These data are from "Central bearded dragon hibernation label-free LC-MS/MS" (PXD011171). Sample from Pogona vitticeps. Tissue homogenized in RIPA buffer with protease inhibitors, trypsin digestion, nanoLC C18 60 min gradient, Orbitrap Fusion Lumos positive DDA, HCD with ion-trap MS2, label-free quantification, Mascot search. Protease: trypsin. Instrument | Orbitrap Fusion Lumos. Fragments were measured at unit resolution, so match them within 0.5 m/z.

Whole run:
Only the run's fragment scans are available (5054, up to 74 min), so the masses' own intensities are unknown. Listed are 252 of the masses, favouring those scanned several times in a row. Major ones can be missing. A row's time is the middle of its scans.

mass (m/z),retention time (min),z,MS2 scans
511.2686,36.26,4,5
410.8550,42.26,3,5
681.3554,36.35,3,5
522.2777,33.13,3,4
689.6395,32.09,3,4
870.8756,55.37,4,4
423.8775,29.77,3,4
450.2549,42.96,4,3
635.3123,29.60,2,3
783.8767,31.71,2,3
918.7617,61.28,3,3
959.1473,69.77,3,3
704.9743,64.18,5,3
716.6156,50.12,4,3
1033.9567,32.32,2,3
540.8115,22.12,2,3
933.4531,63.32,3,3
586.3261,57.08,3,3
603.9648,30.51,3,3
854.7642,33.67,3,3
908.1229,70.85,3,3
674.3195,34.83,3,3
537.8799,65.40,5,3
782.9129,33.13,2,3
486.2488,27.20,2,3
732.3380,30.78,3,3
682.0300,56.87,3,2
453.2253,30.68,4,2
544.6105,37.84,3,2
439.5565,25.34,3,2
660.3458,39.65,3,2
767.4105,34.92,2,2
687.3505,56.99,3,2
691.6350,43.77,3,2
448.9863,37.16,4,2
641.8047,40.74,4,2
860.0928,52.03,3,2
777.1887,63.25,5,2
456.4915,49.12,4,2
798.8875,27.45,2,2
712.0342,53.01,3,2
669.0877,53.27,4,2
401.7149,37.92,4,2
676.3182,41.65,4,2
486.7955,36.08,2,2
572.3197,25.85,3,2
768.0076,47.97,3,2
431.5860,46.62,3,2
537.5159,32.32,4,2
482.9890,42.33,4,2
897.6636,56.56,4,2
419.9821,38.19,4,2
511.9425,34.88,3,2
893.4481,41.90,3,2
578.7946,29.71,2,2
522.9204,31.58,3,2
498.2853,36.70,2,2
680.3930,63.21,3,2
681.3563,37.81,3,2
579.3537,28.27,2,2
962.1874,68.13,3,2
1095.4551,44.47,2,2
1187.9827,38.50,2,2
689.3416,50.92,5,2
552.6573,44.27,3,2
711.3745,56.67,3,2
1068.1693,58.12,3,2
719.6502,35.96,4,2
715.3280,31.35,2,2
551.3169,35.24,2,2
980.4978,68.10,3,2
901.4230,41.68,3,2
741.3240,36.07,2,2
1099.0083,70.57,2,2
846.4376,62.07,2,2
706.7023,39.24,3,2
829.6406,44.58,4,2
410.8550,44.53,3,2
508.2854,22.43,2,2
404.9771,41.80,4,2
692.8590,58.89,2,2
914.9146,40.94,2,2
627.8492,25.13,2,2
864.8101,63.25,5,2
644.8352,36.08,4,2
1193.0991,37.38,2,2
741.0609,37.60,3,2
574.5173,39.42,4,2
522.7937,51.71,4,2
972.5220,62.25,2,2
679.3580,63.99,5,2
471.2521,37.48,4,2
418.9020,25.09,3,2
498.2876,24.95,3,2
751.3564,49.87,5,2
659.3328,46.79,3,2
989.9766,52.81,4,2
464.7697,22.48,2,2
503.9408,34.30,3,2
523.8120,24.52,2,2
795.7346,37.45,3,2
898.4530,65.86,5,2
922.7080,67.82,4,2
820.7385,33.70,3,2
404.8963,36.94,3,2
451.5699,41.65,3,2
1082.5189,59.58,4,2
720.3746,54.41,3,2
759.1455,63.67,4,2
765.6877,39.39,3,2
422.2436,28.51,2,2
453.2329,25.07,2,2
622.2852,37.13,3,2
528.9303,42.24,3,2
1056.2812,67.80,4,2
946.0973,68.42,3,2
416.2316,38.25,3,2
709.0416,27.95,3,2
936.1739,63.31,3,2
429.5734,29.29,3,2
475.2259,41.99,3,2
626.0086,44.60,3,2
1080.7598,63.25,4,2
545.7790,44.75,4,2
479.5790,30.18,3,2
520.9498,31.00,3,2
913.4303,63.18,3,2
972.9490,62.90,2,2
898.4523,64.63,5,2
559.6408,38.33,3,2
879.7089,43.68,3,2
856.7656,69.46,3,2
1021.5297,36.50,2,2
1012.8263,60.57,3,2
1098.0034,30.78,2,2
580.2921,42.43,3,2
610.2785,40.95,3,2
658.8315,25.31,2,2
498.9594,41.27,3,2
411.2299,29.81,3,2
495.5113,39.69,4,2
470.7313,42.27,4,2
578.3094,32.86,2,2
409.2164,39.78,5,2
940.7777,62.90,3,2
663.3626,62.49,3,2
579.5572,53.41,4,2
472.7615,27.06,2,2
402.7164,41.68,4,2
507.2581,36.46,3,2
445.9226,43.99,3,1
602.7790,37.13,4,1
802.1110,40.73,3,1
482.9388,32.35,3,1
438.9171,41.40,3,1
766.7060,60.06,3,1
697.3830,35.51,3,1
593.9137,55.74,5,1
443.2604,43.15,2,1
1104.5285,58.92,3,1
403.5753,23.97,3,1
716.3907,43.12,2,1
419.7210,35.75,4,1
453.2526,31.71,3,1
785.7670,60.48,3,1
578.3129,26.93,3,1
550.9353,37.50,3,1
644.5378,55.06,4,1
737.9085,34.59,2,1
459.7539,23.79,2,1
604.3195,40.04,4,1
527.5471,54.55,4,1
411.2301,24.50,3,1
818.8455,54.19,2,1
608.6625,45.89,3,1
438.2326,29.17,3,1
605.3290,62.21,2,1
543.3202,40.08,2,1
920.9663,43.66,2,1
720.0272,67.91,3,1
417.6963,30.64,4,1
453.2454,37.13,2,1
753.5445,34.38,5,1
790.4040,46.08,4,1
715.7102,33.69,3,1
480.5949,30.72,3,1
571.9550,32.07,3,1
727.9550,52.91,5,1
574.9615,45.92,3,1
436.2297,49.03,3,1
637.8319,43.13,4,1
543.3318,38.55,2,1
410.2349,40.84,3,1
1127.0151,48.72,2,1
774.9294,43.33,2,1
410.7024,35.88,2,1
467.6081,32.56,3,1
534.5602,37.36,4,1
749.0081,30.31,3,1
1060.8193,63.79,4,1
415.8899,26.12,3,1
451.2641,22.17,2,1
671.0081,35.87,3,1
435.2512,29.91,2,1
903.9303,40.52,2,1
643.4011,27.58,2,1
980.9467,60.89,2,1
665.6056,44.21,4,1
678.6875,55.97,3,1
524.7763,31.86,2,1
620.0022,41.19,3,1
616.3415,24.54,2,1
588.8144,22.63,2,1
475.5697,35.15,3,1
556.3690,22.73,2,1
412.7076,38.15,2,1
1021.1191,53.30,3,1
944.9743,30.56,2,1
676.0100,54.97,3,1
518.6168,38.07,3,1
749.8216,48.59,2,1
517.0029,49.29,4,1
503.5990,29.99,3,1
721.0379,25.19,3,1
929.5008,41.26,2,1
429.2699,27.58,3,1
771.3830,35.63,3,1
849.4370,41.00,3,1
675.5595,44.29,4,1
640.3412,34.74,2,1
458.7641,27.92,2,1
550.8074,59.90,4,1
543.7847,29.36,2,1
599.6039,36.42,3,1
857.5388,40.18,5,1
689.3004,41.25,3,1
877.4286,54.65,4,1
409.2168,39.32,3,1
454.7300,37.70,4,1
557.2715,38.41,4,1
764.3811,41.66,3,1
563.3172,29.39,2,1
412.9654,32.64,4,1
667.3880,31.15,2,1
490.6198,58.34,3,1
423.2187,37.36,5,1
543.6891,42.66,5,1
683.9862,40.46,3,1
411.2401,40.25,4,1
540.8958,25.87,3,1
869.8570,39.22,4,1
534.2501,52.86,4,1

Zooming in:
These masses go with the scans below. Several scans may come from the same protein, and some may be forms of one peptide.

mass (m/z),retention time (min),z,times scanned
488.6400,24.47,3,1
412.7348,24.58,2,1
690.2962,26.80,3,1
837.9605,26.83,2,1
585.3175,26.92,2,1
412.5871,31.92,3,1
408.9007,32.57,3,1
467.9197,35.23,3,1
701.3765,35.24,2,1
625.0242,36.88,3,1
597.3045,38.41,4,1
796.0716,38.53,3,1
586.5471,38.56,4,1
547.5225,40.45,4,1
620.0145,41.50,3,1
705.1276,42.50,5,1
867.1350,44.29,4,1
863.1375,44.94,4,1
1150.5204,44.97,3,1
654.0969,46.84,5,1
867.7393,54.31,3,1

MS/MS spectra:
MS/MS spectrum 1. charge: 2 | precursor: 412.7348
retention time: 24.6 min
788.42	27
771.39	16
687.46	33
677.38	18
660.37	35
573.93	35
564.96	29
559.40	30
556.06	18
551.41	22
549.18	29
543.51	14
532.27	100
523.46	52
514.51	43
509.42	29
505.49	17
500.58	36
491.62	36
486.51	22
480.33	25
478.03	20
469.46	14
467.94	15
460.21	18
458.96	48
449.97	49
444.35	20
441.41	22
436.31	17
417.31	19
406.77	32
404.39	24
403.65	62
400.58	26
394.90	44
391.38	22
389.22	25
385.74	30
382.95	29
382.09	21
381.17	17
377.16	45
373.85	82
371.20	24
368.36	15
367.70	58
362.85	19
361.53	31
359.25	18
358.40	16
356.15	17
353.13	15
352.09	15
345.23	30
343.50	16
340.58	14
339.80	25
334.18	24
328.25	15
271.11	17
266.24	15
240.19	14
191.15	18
Ranked matches:
* HKDVPTK: possible
Peak annotations:
mz,ion
403.65,p-H2O^2
660.37,b6-H2O
687.46,y6
559.40,y5 or b5-H2O
345.23,y3
480.33,b4
444.35,y4
381.17,b3
328.25,y3-NH3
266.24,b2

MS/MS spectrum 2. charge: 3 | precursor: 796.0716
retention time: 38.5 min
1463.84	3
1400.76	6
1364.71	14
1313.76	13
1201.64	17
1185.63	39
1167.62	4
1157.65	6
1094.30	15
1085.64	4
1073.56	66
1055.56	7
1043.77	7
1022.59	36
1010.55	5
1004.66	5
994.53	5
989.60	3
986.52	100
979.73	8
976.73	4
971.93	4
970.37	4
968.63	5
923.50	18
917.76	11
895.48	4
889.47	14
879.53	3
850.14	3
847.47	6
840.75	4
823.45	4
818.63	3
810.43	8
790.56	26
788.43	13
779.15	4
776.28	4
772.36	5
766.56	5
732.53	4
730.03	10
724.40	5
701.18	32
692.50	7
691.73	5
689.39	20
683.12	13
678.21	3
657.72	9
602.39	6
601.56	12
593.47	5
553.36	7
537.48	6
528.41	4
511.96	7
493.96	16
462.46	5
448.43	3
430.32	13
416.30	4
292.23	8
Ranked matches:
* AKTDHGAEIVYKSPTVSGDASPR: confident
Peak annotations:
mz,ion
986.52,y10
1073.56,y11
1185.63,b11
1022.59,b10
701.18,b13^2
689.39,y7
923.50,b9
1201.64,y12
493.96,y10^2
1094.30,y21^2
889.47,y9
1364.71,y13
683.12,y13^2
788.43,y8
1313.76,b12
430.32,y4
601.56,y12^2
917.76,y18^2
730.03,y21^3
657.72,b12^2 or y19^3
810.43,b8
1043.77,y20^2
553.36,b5
511.96,b10^2
1055.56,y11-H2O
537.48,y11^2
1400.76,b13
462.46,b9^2
994.53,a10
732.53,y14^2
895.48,a9
1167.62,b11-H2O
416.30,b4
1463.84,y14

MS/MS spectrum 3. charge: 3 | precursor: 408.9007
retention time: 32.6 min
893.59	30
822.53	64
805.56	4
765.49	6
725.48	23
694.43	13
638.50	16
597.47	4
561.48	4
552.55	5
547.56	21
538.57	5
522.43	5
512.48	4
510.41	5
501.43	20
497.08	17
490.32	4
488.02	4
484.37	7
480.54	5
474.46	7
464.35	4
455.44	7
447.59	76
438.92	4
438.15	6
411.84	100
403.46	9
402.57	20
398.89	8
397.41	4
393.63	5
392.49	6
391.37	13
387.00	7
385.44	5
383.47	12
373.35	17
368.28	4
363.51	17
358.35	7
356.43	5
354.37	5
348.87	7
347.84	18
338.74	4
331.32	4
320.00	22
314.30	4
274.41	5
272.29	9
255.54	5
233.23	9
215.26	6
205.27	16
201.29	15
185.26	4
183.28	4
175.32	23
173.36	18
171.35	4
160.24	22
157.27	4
Ranked matches:
* MTVAPSHVVRK: confident
Peak annotations:
mz,ion
411.84,y7^2
447.59,y8^2
822.53,y7
893.59,y8
725.48,y6
320.00,y5^2
547.56,y10^2
501.43,y4
497.08,y9^2
363.51,y6^2
205.27,a2
638.50,y5
233.23,b2
484.37,y4-NH3
215.26,b2-H2O
314.30,b3-H2O

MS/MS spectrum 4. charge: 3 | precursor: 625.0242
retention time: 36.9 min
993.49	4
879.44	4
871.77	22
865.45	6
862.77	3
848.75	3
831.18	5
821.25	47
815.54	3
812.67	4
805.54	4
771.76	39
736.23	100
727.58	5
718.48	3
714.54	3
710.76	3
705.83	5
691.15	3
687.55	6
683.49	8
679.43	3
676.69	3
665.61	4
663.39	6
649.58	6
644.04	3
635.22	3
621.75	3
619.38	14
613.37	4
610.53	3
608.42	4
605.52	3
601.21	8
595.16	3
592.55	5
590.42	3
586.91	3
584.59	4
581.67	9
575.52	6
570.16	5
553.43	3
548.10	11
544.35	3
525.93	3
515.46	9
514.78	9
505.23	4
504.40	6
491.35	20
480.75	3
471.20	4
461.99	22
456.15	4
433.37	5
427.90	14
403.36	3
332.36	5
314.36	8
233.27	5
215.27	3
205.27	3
Against scan 3, this peptide measures about 648.37 Da heavier. Moved by the same mass, divided by the ion's charge: that scan's y5^2 to 644.04 (y11^2 here), y6^2 to 687.55 (y12^2 here), y7^2 to 736.23 (y13^2 here), y8^2 to 771.76 (y14^2 here), y9^2 to 821.25 (y15^2 here).
Ranked matches:
* MTVAPSHVVRKNPPLAR: confident
Peak annotations:
mz,ion
736.23,y13^2
821.25,y15^2
771.76,y14^2
461.99,b9^2
871.77,y16^2
491.35,y13^3
619.38,p-H2O^3
548.10,y15^3
581.67,y16^3
514.78,y14^3
687.55,y12^2
456.15,y4
644.04,y11^2
553.43,y5
525.93,y9^2

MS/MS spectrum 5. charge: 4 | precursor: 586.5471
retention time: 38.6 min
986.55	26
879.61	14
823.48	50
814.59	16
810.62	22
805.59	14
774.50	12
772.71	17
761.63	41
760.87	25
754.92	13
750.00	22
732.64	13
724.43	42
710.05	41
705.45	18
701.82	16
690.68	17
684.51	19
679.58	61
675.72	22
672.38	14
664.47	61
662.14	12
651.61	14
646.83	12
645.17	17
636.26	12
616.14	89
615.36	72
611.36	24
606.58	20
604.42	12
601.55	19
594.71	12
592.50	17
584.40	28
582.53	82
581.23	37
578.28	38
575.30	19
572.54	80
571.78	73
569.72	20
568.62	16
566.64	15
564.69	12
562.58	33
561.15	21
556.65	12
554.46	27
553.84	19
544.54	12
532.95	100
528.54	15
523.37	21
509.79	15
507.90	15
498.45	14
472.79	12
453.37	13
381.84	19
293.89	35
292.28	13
Ranked matches:
* TDHGAEIVYKSPTVSGDASPRR: confident
Peak annotations:
mz,ion
571.78,y11^2
615.36,y12^2
679.58,y13^2
664.47,y19^3
823.48,b8
724.43,b7
710.05,y20^3
293.89,y5^2
986.55,b9
760.87,y14^2
611.36,b6
810.62,y15^2
750.00,b14^2
601.55,b11^2
879.61,b17^2

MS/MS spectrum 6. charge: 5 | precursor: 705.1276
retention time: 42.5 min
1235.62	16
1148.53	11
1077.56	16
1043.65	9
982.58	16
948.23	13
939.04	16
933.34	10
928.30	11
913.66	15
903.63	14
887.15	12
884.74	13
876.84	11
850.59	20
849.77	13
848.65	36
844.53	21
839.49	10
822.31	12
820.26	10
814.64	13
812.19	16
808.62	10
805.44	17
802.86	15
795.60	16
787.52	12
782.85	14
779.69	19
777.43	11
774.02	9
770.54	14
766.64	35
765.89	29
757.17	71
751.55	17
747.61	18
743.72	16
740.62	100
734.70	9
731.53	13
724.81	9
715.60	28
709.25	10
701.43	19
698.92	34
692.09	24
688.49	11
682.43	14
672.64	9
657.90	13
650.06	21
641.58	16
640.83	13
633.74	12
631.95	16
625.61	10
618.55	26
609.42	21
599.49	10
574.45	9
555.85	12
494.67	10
Ranked matches:
* RTNSDSALHQSTMTPAQSEPFSAGSQDMQQKR: confident
Peak annotations:
mz,ion
740.62,y13^2
848.65,y15^2
765.89,b14^2
715.60,b13^2
650.06,b12^2
805.44,y6
982.58,b9
1077.56,y9
1235.62,y11
948.23,y17^2
814.64,b15^2
555.85,b10^2
1148.53,y10
933.34,y7
599.49,b11^2
574.45,b5

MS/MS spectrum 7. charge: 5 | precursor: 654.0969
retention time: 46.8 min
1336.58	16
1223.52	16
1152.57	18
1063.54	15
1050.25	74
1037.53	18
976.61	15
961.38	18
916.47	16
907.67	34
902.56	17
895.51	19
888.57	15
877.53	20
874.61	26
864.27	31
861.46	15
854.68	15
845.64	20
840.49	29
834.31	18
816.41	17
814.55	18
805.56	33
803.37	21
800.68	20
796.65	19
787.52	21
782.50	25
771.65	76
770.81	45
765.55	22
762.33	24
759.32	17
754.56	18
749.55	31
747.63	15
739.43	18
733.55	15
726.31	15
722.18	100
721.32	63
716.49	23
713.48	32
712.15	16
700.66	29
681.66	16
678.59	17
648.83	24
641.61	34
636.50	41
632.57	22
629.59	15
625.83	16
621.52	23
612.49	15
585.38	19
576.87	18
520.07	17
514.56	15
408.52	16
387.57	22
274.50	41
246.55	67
Ranked matches:
* C[Carbamidomethyl]ILC[Carbamidomethyl]GEQLGHPGSMSVVC[Carbamidomethyl]EDC[Carbamidomethyl]KKNVC[Carbamidomethyl]TK: confident
Peak annotations:
mz,ion
1050.25,y18^2
246.55,a2
274.50,b2
907.67,y24^3
641.61,y10^2
805.56,b15-H2O^2
864.27,y14^2 or b16^2
749.55,y6
840.49,b22^3
700.66,y18^3
621.52,y5
387.57,b3
877.53,y7
1037.53,y8
1152.57,y9
814.55,b15^2
408.52,y3
733.55,b6
861.46,b7

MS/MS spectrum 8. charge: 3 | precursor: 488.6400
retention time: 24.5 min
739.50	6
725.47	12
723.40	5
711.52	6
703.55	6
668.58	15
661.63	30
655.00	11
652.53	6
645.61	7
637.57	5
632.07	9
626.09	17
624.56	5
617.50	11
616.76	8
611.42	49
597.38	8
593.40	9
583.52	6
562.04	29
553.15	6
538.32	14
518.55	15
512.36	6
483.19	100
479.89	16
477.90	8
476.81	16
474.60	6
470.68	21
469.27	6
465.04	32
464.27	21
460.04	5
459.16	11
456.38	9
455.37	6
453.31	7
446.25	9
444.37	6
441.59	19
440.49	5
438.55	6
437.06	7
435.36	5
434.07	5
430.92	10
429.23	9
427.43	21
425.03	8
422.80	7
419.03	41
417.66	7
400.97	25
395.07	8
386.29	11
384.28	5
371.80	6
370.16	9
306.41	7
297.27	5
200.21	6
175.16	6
Ranked matches:
* AAAKSPAKKPKPAAK: confident
Peak annotations:
mz,ion
611.42,y6
465.04,y14^3
661.63,y13^2
562.04,y11^2
427.43,b9^2
441.59,y13^3
626.09,y12^2
518.55,y10^2
725.47,b8
386.29,y4
429.23,b5
370.16,y7^2
593.40,y6-H2O
597.38,b7
739.50,y7

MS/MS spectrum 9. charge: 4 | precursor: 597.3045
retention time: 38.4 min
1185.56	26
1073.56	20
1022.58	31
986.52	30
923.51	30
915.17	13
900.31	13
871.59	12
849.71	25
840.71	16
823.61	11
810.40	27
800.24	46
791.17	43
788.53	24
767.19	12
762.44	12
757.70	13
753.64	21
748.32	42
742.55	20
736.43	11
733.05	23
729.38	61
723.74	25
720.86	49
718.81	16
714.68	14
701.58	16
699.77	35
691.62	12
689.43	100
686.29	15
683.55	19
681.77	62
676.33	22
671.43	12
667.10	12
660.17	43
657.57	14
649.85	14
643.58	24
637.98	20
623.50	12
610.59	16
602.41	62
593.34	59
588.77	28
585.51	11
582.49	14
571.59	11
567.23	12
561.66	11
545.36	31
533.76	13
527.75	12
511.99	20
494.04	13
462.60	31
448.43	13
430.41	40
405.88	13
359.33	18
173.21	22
Same neutral mass as scan 2, at another charge and at about the same time. Recurring here: that scan's b10, b10^2, b11, y4, y7, y8, y10 and y11.
Ranked matches:
* AKTDHGAEIVYKSPTVSGDASPR: confident
Peak annotations:
mz,ion
689.43,y7
602.41,y6
800.24,b15^2
791.17,b15-H2O^2
430.41,y4
462.60,b9^2
1022.58,b10
545.36,y5
986.52,y10
923.51,b9
810.40,b8
1185.56,b11
849.71,b16^2
788.53,y8
1073.56,y11
511.99,b10^2
359.33,y3
840.71,b16-H2O^2
657.57,b12^2
405.88,b8^2
871.59,y9-H2O

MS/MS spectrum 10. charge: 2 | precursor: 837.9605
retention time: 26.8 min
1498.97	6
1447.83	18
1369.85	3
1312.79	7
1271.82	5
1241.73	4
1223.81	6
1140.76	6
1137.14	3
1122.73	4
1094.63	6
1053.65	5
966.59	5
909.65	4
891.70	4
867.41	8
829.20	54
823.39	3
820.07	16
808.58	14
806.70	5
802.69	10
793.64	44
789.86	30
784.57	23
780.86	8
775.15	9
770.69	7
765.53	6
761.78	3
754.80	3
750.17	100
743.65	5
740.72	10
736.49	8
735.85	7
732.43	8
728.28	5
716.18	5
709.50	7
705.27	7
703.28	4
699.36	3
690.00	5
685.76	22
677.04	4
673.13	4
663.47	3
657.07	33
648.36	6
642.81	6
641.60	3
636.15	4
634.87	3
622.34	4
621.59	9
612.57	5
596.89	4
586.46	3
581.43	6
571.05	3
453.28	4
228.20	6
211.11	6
Ranked matches: no confident match

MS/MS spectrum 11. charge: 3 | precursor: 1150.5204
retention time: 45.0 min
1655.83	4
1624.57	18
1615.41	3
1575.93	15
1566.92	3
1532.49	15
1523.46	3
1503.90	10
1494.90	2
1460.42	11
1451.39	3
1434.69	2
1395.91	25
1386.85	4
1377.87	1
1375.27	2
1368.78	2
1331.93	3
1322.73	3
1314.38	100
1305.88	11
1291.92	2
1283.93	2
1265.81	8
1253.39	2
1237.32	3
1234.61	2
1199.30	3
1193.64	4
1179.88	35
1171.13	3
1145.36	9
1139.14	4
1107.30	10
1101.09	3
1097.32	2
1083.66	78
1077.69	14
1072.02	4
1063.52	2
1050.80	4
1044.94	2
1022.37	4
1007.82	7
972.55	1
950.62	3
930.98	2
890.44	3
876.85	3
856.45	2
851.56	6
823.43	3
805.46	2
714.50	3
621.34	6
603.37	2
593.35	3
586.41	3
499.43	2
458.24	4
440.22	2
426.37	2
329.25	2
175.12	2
Ranked matches:
* MAPSGSEYPGDGSAESRDYVAENEVHQSPGGIR: confident
Peak annotations:
mz,ion
1314.38,y25^2
1179.88,y22^2
1395.91,y26^2
1624.57,y31^2
1532.49,y29^2
1575.93,y30^2
1460.42,y27^2
1107.30,y32^3 or y20^2
1503.90,y28^2
1265.81,y24^2
1007.82,y18^2
851.56,y8
1072.02,y19^2
1386.85,y26-H2O^2
1193.64,y11
1655.83,y15
1615.41,y31-H2O^2
823.43,b8
1237.32,y23^2
950.62,y9
714.50,y7
1566.92,y30-H2O^2
586.41,y6
1322.73,y12
1368.78,b26^2
930.98,y26^3
499.43,y5

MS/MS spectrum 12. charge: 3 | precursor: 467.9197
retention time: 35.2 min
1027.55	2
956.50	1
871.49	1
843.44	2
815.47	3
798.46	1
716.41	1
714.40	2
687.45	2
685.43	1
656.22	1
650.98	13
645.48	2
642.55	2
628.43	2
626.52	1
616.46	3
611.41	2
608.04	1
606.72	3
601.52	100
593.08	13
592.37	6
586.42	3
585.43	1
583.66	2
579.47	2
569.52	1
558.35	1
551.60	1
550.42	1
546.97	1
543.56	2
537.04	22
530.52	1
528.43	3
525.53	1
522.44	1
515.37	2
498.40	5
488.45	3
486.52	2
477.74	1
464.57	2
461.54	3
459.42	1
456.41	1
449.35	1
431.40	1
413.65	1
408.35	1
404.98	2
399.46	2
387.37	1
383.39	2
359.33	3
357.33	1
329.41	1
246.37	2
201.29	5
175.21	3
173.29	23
Ranked matches:
* TVETRQAQELAR: confident
Peak annotations:
mz,ion
601.52,y10^2
173.29,a2
537.04,y9^2
593.08,y10-NH3^2
650.98,y11^2
592.37,y10-H2O^2
201.29,b2
488.45,y4
359.33,y3
815.47,y7
175.21,y1
616.46,y5
486.52,y8^2
687.45,y6

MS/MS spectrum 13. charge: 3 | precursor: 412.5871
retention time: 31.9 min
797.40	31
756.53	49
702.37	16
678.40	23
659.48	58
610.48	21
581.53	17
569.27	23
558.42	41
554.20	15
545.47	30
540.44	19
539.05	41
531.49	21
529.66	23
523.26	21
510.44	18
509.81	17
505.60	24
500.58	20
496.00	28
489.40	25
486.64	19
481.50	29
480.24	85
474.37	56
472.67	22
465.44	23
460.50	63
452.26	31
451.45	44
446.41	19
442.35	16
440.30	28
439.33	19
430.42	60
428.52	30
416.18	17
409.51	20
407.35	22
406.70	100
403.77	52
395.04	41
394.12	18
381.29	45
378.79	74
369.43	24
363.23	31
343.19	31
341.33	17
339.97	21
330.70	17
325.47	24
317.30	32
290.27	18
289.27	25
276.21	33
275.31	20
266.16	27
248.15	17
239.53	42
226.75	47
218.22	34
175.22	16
Ranked matches:
* HKDVPTKLVAK: confident
Peak annotations:
mz,ion
406.70,p-H2O^3
480.24,b4
378.79,y7^2
460.50,b8^2
430.42,y4
659.48,y6
403.77,b7^2
756.53,y7
381.29,b3
558.42,y5
218.22,y2
317.30,y3
363.23,b3-H2O
545.47,b10^2
428.52,y8^2
266.16,b2
289.27,b5^2
678.40,b6
339.97,b6^2
509.81,b9^2
330.70,b6-H2O^2 or y6^2
248.15,b2-H2O

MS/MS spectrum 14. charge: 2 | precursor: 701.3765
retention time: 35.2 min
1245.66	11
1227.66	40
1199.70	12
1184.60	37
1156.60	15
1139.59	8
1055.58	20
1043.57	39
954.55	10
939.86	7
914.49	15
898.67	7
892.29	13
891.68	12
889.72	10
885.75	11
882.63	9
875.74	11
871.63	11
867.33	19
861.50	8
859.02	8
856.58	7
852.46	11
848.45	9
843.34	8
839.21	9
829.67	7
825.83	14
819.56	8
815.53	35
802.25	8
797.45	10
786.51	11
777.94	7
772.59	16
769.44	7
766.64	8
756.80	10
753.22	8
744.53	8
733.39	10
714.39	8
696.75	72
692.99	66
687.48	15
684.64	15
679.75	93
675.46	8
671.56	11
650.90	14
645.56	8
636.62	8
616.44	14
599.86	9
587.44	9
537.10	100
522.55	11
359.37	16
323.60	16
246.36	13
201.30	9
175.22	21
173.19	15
Same neutral mass as scan 12, in a different charge state and at about the same time. Recurring here: that scan's b2, y1, y3, y5, y6, y7, y9^2 and y11^2.
Ranked matches:
* TVETRQAQELAR: confident
Peak annotations:
mz,ion
537.10,y9^2
1227.66,b11
1043.57,b9
815.53,y7
175.22,y1
359.37,y3
173.19,a2
687.48,y6
1156.60,b10
914.49,b8
650.90,y11^2
616.44,y5
246.36,y2
1199.70,a11
522.55,b9^2
786.51,b7
954.55,y8-NH3
201.30,b2
587.44,b5
1139.59,b10-NH3
769.44,b7-NH3

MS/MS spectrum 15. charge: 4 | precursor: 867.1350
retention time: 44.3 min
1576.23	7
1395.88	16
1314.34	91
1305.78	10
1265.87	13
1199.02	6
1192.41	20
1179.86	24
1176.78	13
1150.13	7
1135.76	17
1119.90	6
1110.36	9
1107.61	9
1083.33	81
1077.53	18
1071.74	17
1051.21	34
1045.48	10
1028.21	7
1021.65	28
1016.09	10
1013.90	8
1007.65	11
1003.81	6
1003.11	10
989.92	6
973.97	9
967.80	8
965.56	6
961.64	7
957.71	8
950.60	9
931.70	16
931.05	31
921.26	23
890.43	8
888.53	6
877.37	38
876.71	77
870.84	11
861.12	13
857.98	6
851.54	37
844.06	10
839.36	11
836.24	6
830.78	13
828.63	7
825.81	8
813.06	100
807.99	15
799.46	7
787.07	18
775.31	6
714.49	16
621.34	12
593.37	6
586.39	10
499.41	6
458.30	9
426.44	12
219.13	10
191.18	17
Relative to scan 11, this peptide measures about 15.97 Da heavier. Shared peaks include scan 11's y8, y9, y18^2, y22^2, y24^2, y25^2, y26^2 and y26^3. Moved by the same mass: that scan's b8 to 839.36.
Ranked matches:
* M[Oxidation]APSGSEYPGDGSAESRDYVAENEVHQSPGGIR: confident
Peak annotations:
mz,ion
1314.34,y25^2
1083.33,y31^3
876.71,y25^3
877.37,y16-H2O^2 or y16-NH3^2
851.54,y8
1051.21,y30^3
931.05,y26^3
1179.86,y22^2
787.07,y22^3
191.18,a2
1395.88,y26^2
714.49,y7
1265.87,y24^2
426.44,y8^2
839.36,b8
1007.65,y18^2
1003.11,y28^3
586.39,y6
219.13,b2
973.97,y27^3
1107.61,y20^2
950.60,y9
1028.21,b20-H2O^2
828.63,y15^2
989.92,b28^3
499.41,y5

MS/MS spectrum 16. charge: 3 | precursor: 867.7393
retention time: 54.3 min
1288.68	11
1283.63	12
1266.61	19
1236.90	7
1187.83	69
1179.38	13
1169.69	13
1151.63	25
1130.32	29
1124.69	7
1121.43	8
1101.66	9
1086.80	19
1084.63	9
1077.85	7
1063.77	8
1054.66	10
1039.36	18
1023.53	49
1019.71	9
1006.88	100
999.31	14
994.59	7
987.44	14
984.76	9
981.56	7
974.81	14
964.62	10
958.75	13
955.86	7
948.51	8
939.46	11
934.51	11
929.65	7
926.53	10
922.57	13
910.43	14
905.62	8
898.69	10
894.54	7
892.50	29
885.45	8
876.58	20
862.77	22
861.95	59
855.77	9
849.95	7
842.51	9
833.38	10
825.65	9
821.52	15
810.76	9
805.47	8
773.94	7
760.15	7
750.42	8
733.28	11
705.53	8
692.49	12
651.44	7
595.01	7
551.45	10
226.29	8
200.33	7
Ranked matches:
* QVDSC[Carbamidomethyl]PYSTVYLSPPSDTSWRR: confident
Peak annotations:
mz,ion
1006.88,y17^2
1187.83,y20^2
861.95,p-H2O^3
1130.32,y19^2
876.58,y15^2
1086.80,y18^2
999.31,b18^2
987.44,y8-NH3
733.28,y12^2
833.38,b7-NH3 or y14^2
551.45,y9^2
1101.66,y9
705.53,y5
1236.90,y21^2
595.01,y10^2
651.44,y11^2
200.33,a2

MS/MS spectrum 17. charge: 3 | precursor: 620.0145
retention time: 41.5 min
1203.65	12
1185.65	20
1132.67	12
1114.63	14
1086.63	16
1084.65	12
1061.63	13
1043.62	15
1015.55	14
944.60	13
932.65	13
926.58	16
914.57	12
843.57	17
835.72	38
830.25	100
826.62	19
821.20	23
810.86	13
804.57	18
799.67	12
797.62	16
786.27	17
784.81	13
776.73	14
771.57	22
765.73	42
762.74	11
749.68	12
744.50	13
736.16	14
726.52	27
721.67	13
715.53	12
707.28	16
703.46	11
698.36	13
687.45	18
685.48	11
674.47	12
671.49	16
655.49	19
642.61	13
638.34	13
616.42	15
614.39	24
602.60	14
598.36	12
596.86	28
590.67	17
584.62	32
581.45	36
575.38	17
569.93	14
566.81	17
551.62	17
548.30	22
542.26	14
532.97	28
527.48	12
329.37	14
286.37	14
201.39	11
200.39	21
Ranked matches: unidentified

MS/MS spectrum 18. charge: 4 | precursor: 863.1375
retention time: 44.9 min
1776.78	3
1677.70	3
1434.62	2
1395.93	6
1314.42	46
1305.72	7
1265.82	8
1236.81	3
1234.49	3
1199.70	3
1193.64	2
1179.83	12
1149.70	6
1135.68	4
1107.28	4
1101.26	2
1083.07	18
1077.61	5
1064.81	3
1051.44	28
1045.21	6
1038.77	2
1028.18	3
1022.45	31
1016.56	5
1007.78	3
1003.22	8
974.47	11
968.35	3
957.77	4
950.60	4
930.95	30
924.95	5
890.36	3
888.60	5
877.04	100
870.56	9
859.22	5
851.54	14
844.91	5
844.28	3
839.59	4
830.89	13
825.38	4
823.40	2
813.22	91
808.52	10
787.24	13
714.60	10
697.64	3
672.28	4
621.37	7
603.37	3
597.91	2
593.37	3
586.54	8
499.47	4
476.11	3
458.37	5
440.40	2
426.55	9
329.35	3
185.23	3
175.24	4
Same neutral mass as scan 11, at another charge and at about the same time. Recurring here: scan 11's y9, y11, y18^2, y22^2, y24^2, y25^2, y26^2 and y26^3.
Ranked matches:
* MAPSGSEYPGDGSAESRDYVAENEVHQSPGGIR: confident
Peak annotations:
mz,ion
1314.42,y25^2
930.95,y26^3
851.54,y8
1179.83,y22^2
714.60,y7
426.55,y8^2 or b5-H2O
586.54,y6
1265.82,y24^2
1149.70,b12
1395.93,y26^2
499.47,y5
825.38,y23^3
950.60,y9
672.28,y18^3
1007.78,y18^2
476.11,y9^2
1064.81,b21^2
1236.81,b13
185.23,b2-H2O
1193.64,y11
823.40,b8

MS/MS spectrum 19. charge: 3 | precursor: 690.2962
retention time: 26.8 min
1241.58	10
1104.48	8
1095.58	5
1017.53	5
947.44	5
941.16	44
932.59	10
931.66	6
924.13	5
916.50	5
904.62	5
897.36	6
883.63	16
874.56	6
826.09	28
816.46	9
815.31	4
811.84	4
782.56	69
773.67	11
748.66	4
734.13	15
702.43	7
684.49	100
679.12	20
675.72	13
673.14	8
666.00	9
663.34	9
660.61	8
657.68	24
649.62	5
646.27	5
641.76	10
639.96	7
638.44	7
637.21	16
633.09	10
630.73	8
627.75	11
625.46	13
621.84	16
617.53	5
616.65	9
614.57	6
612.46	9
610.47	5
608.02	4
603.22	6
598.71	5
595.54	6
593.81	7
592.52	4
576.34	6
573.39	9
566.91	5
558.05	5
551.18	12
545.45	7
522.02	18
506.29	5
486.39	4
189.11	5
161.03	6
Ranked matches:
* GMDDSPPKHSSNNESHSSR: confident
Peak annotations:
mz,ion
782.56,y14^2
941.16,y17^2
826.09,y15^2
522.02,y14^3
883.63,y16^2
734.13,y13^2
551.18,y15^3
627.75,b12^2 or y17^3
773.67,y14-H2O^2
1241.58,y11
816.46,y7
573.39,y5
612.46,y11-H2O^2
1104.48,y10
702.43,y6
603.22,b6
189.11,b2
947.44,b9-H2O
904.62,b17^2
506.29,b5
1017.53,y9
486.39,y4

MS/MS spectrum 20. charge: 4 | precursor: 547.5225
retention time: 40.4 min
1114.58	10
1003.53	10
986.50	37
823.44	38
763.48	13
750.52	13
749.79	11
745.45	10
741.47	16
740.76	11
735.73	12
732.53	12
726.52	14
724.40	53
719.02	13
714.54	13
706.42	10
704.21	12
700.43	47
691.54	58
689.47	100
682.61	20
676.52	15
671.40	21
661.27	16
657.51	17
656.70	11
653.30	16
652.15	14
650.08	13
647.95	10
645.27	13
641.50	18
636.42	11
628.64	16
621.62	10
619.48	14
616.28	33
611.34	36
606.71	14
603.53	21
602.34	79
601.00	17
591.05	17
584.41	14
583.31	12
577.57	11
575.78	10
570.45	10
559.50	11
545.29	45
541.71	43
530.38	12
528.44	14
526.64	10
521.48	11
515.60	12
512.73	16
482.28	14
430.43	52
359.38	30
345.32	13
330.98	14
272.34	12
Relative to scan 5, this peptide measures about 156.10 Da lighter. Recurring here: that scan's b6, b7 and b8. Moved by the same mass, divided by the ion's charge: scan 5's y15^2 to 732.53 (y14^2 here).
Ranked matches:
* TDHGAEIVYKSPTVSGDASPR: confident
Peak annotations:
mz,ion
689.47,y7
602.34,y6
691.54,b13-H2O^2
724.40,b7
430.43,y4
700.43,b13^2
545.29,y5
823.44,b8
986.50,y10 or b9
611.34,b6
359.38,y3
671.40,y7-H2O
603.53,y6 M+1
482.28,b5
345.32,y7^2
650.08,b12^2
272.34,y2
583.31,a6
732.53,y14^2
1114.58,b10

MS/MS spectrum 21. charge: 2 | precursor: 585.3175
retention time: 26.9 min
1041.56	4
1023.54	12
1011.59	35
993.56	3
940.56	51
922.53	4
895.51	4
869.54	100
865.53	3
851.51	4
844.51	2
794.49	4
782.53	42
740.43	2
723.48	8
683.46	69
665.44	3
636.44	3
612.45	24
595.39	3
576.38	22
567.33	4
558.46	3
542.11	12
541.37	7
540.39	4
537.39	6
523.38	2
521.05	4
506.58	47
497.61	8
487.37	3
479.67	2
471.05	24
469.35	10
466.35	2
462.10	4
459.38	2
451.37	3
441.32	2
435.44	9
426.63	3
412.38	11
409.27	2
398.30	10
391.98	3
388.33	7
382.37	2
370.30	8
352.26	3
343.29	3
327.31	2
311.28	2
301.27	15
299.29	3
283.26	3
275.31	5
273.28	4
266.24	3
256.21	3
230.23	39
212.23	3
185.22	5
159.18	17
Ranked matches:
* SAAASVAAEHKK: confident
Peak annotations:
mz,ion
869.54,y8
683.46,y6
940.56,y9
506.58,y10^2
782.53,y7
230.23,b3
1011.59,y10
471.05,y9^2
612.45,y5
576.38,p-H2O^2
159.18,b2
301.27,b4
542.11,y11^2
1023.54,b11
412.38,y3
469.35,b6-H2O
435.44,y8^2
370.30,b5-H2O
497.61,y10-H2O^2
541.37,y4
388.33,b5
275.31,y2
851.51,y8-H2O
895.51,b10
273.28,a4
540.39,b7-H2O
922.53,y9-H2O
487.37,b6
283.26,b4-H2O
665.44,y6-H2O
993.56,y10-H2O
558.46,b7
595.39,y5-NH3
212.23,b3-H2O
740.43,b9-H2O
523.38,y4-H2O
459.38,a6

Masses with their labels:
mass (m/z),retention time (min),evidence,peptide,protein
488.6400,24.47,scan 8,AAAKSPAKKPKPAAK,H1-0
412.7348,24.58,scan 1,HKDVPTK (uncertain),"PHYHIPL, if the peptide is right"
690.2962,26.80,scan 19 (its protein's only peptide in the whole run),GMDDSPPKHSSNNESHSSR,PTDSS1 (rests on one peptide)
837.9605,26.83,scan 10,unlabelled,-
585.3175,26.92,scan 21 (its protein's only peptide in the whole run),SAAASVAAEHKK,COX6A1 (rests on one peptide)
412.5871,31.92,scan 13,HKDVPTKLVAK,PHYHIPL
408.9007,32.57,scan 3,MTVAPSHVVRK,MAPRE3
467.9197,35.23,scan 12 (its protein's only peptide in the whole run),TVETRQAQELAR,HRAS (rests on one peptide)
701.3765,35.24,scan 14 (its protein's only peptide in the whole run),TVETRQAQELAR,HRAS (rests on one peptide)
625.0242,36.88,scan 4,MTVAPSHVVRKNPPLAR,MAPRE3
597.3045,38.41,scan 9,AKTDHGAEIVYKSPTVSGDASPR,Microtubule-associated protein (A0ABM5GRP7)
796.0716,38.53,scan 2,AKTDHGAEIVYKSPTVSGDASPR,Microtubule-associated protein (A0ABM5GRP7)
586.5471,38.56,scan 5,TDHGAEIVYKSPTVSGDASPRR,Microtubule-associated protein (A0ABM5GRP7)
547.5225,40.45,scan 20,TDHGAEIVYKSPTVSGDASPR,Microtubule-associated protein (A0ABM5GRP7)
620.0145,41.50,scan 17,unlabelled,-
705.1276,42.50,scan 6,RTNSDSALHQSTMTPAQSEPFSAGSQDMQQKR,CRTC1
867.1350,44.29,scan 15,M[Oxidation]APSGSEYPGDGSAESRDYVAENEVHQSPGGIR,RPH3A
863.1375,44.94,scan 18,MAPSGSEYPGDGSAESRDYVAENEVHQSPGGIR,RPH3A
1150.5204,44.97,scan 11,MAPSGSEYPGDGSAESRDYVAENEVHQSPGGIR,RPH3A
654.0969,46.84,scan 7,C[Carbamidomethyl]ILC[Carbamidomethyl]GEQLGHPGSMSVVC[Carbamidomethyl]EDC[Carbamidomethyl]KKNVC[Carbamidomethyl]TK,RPH3A
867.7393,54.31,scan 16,QVDSC[Carbamidomethyl]PYSTVYLSPPSDTSWRR,CRTC1

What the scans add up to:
- Scans 2, 5, 9 and 20: 3 peptides of Microtubule-associated protein (LOC110082048, A0ABM5GRP7). These scans cover residues 576-599 of its 633 residues.
- Scans 3 and 4: 2 peptides of Microtubule-associated protein RP/EB family member 3 isoform X1 (MAPRE3, A0ABM5F8L7). These scans cover residues 175-191 of its 280 residues.
- Scans 6 and 16: 2 peptides of CREB-regulated transcription coactivator 1 isoform X1 (CRTC1, A0ABM5ELL4). These scans cover residues 128-180 of its 617 residues.
- Scans 7, 11, 15 and 18: 2 peptides of Rabphilin-3A (RPH3A, A0A6J0UEG4). These scans cover residues 95-122 and 235-267 of its 679 residues.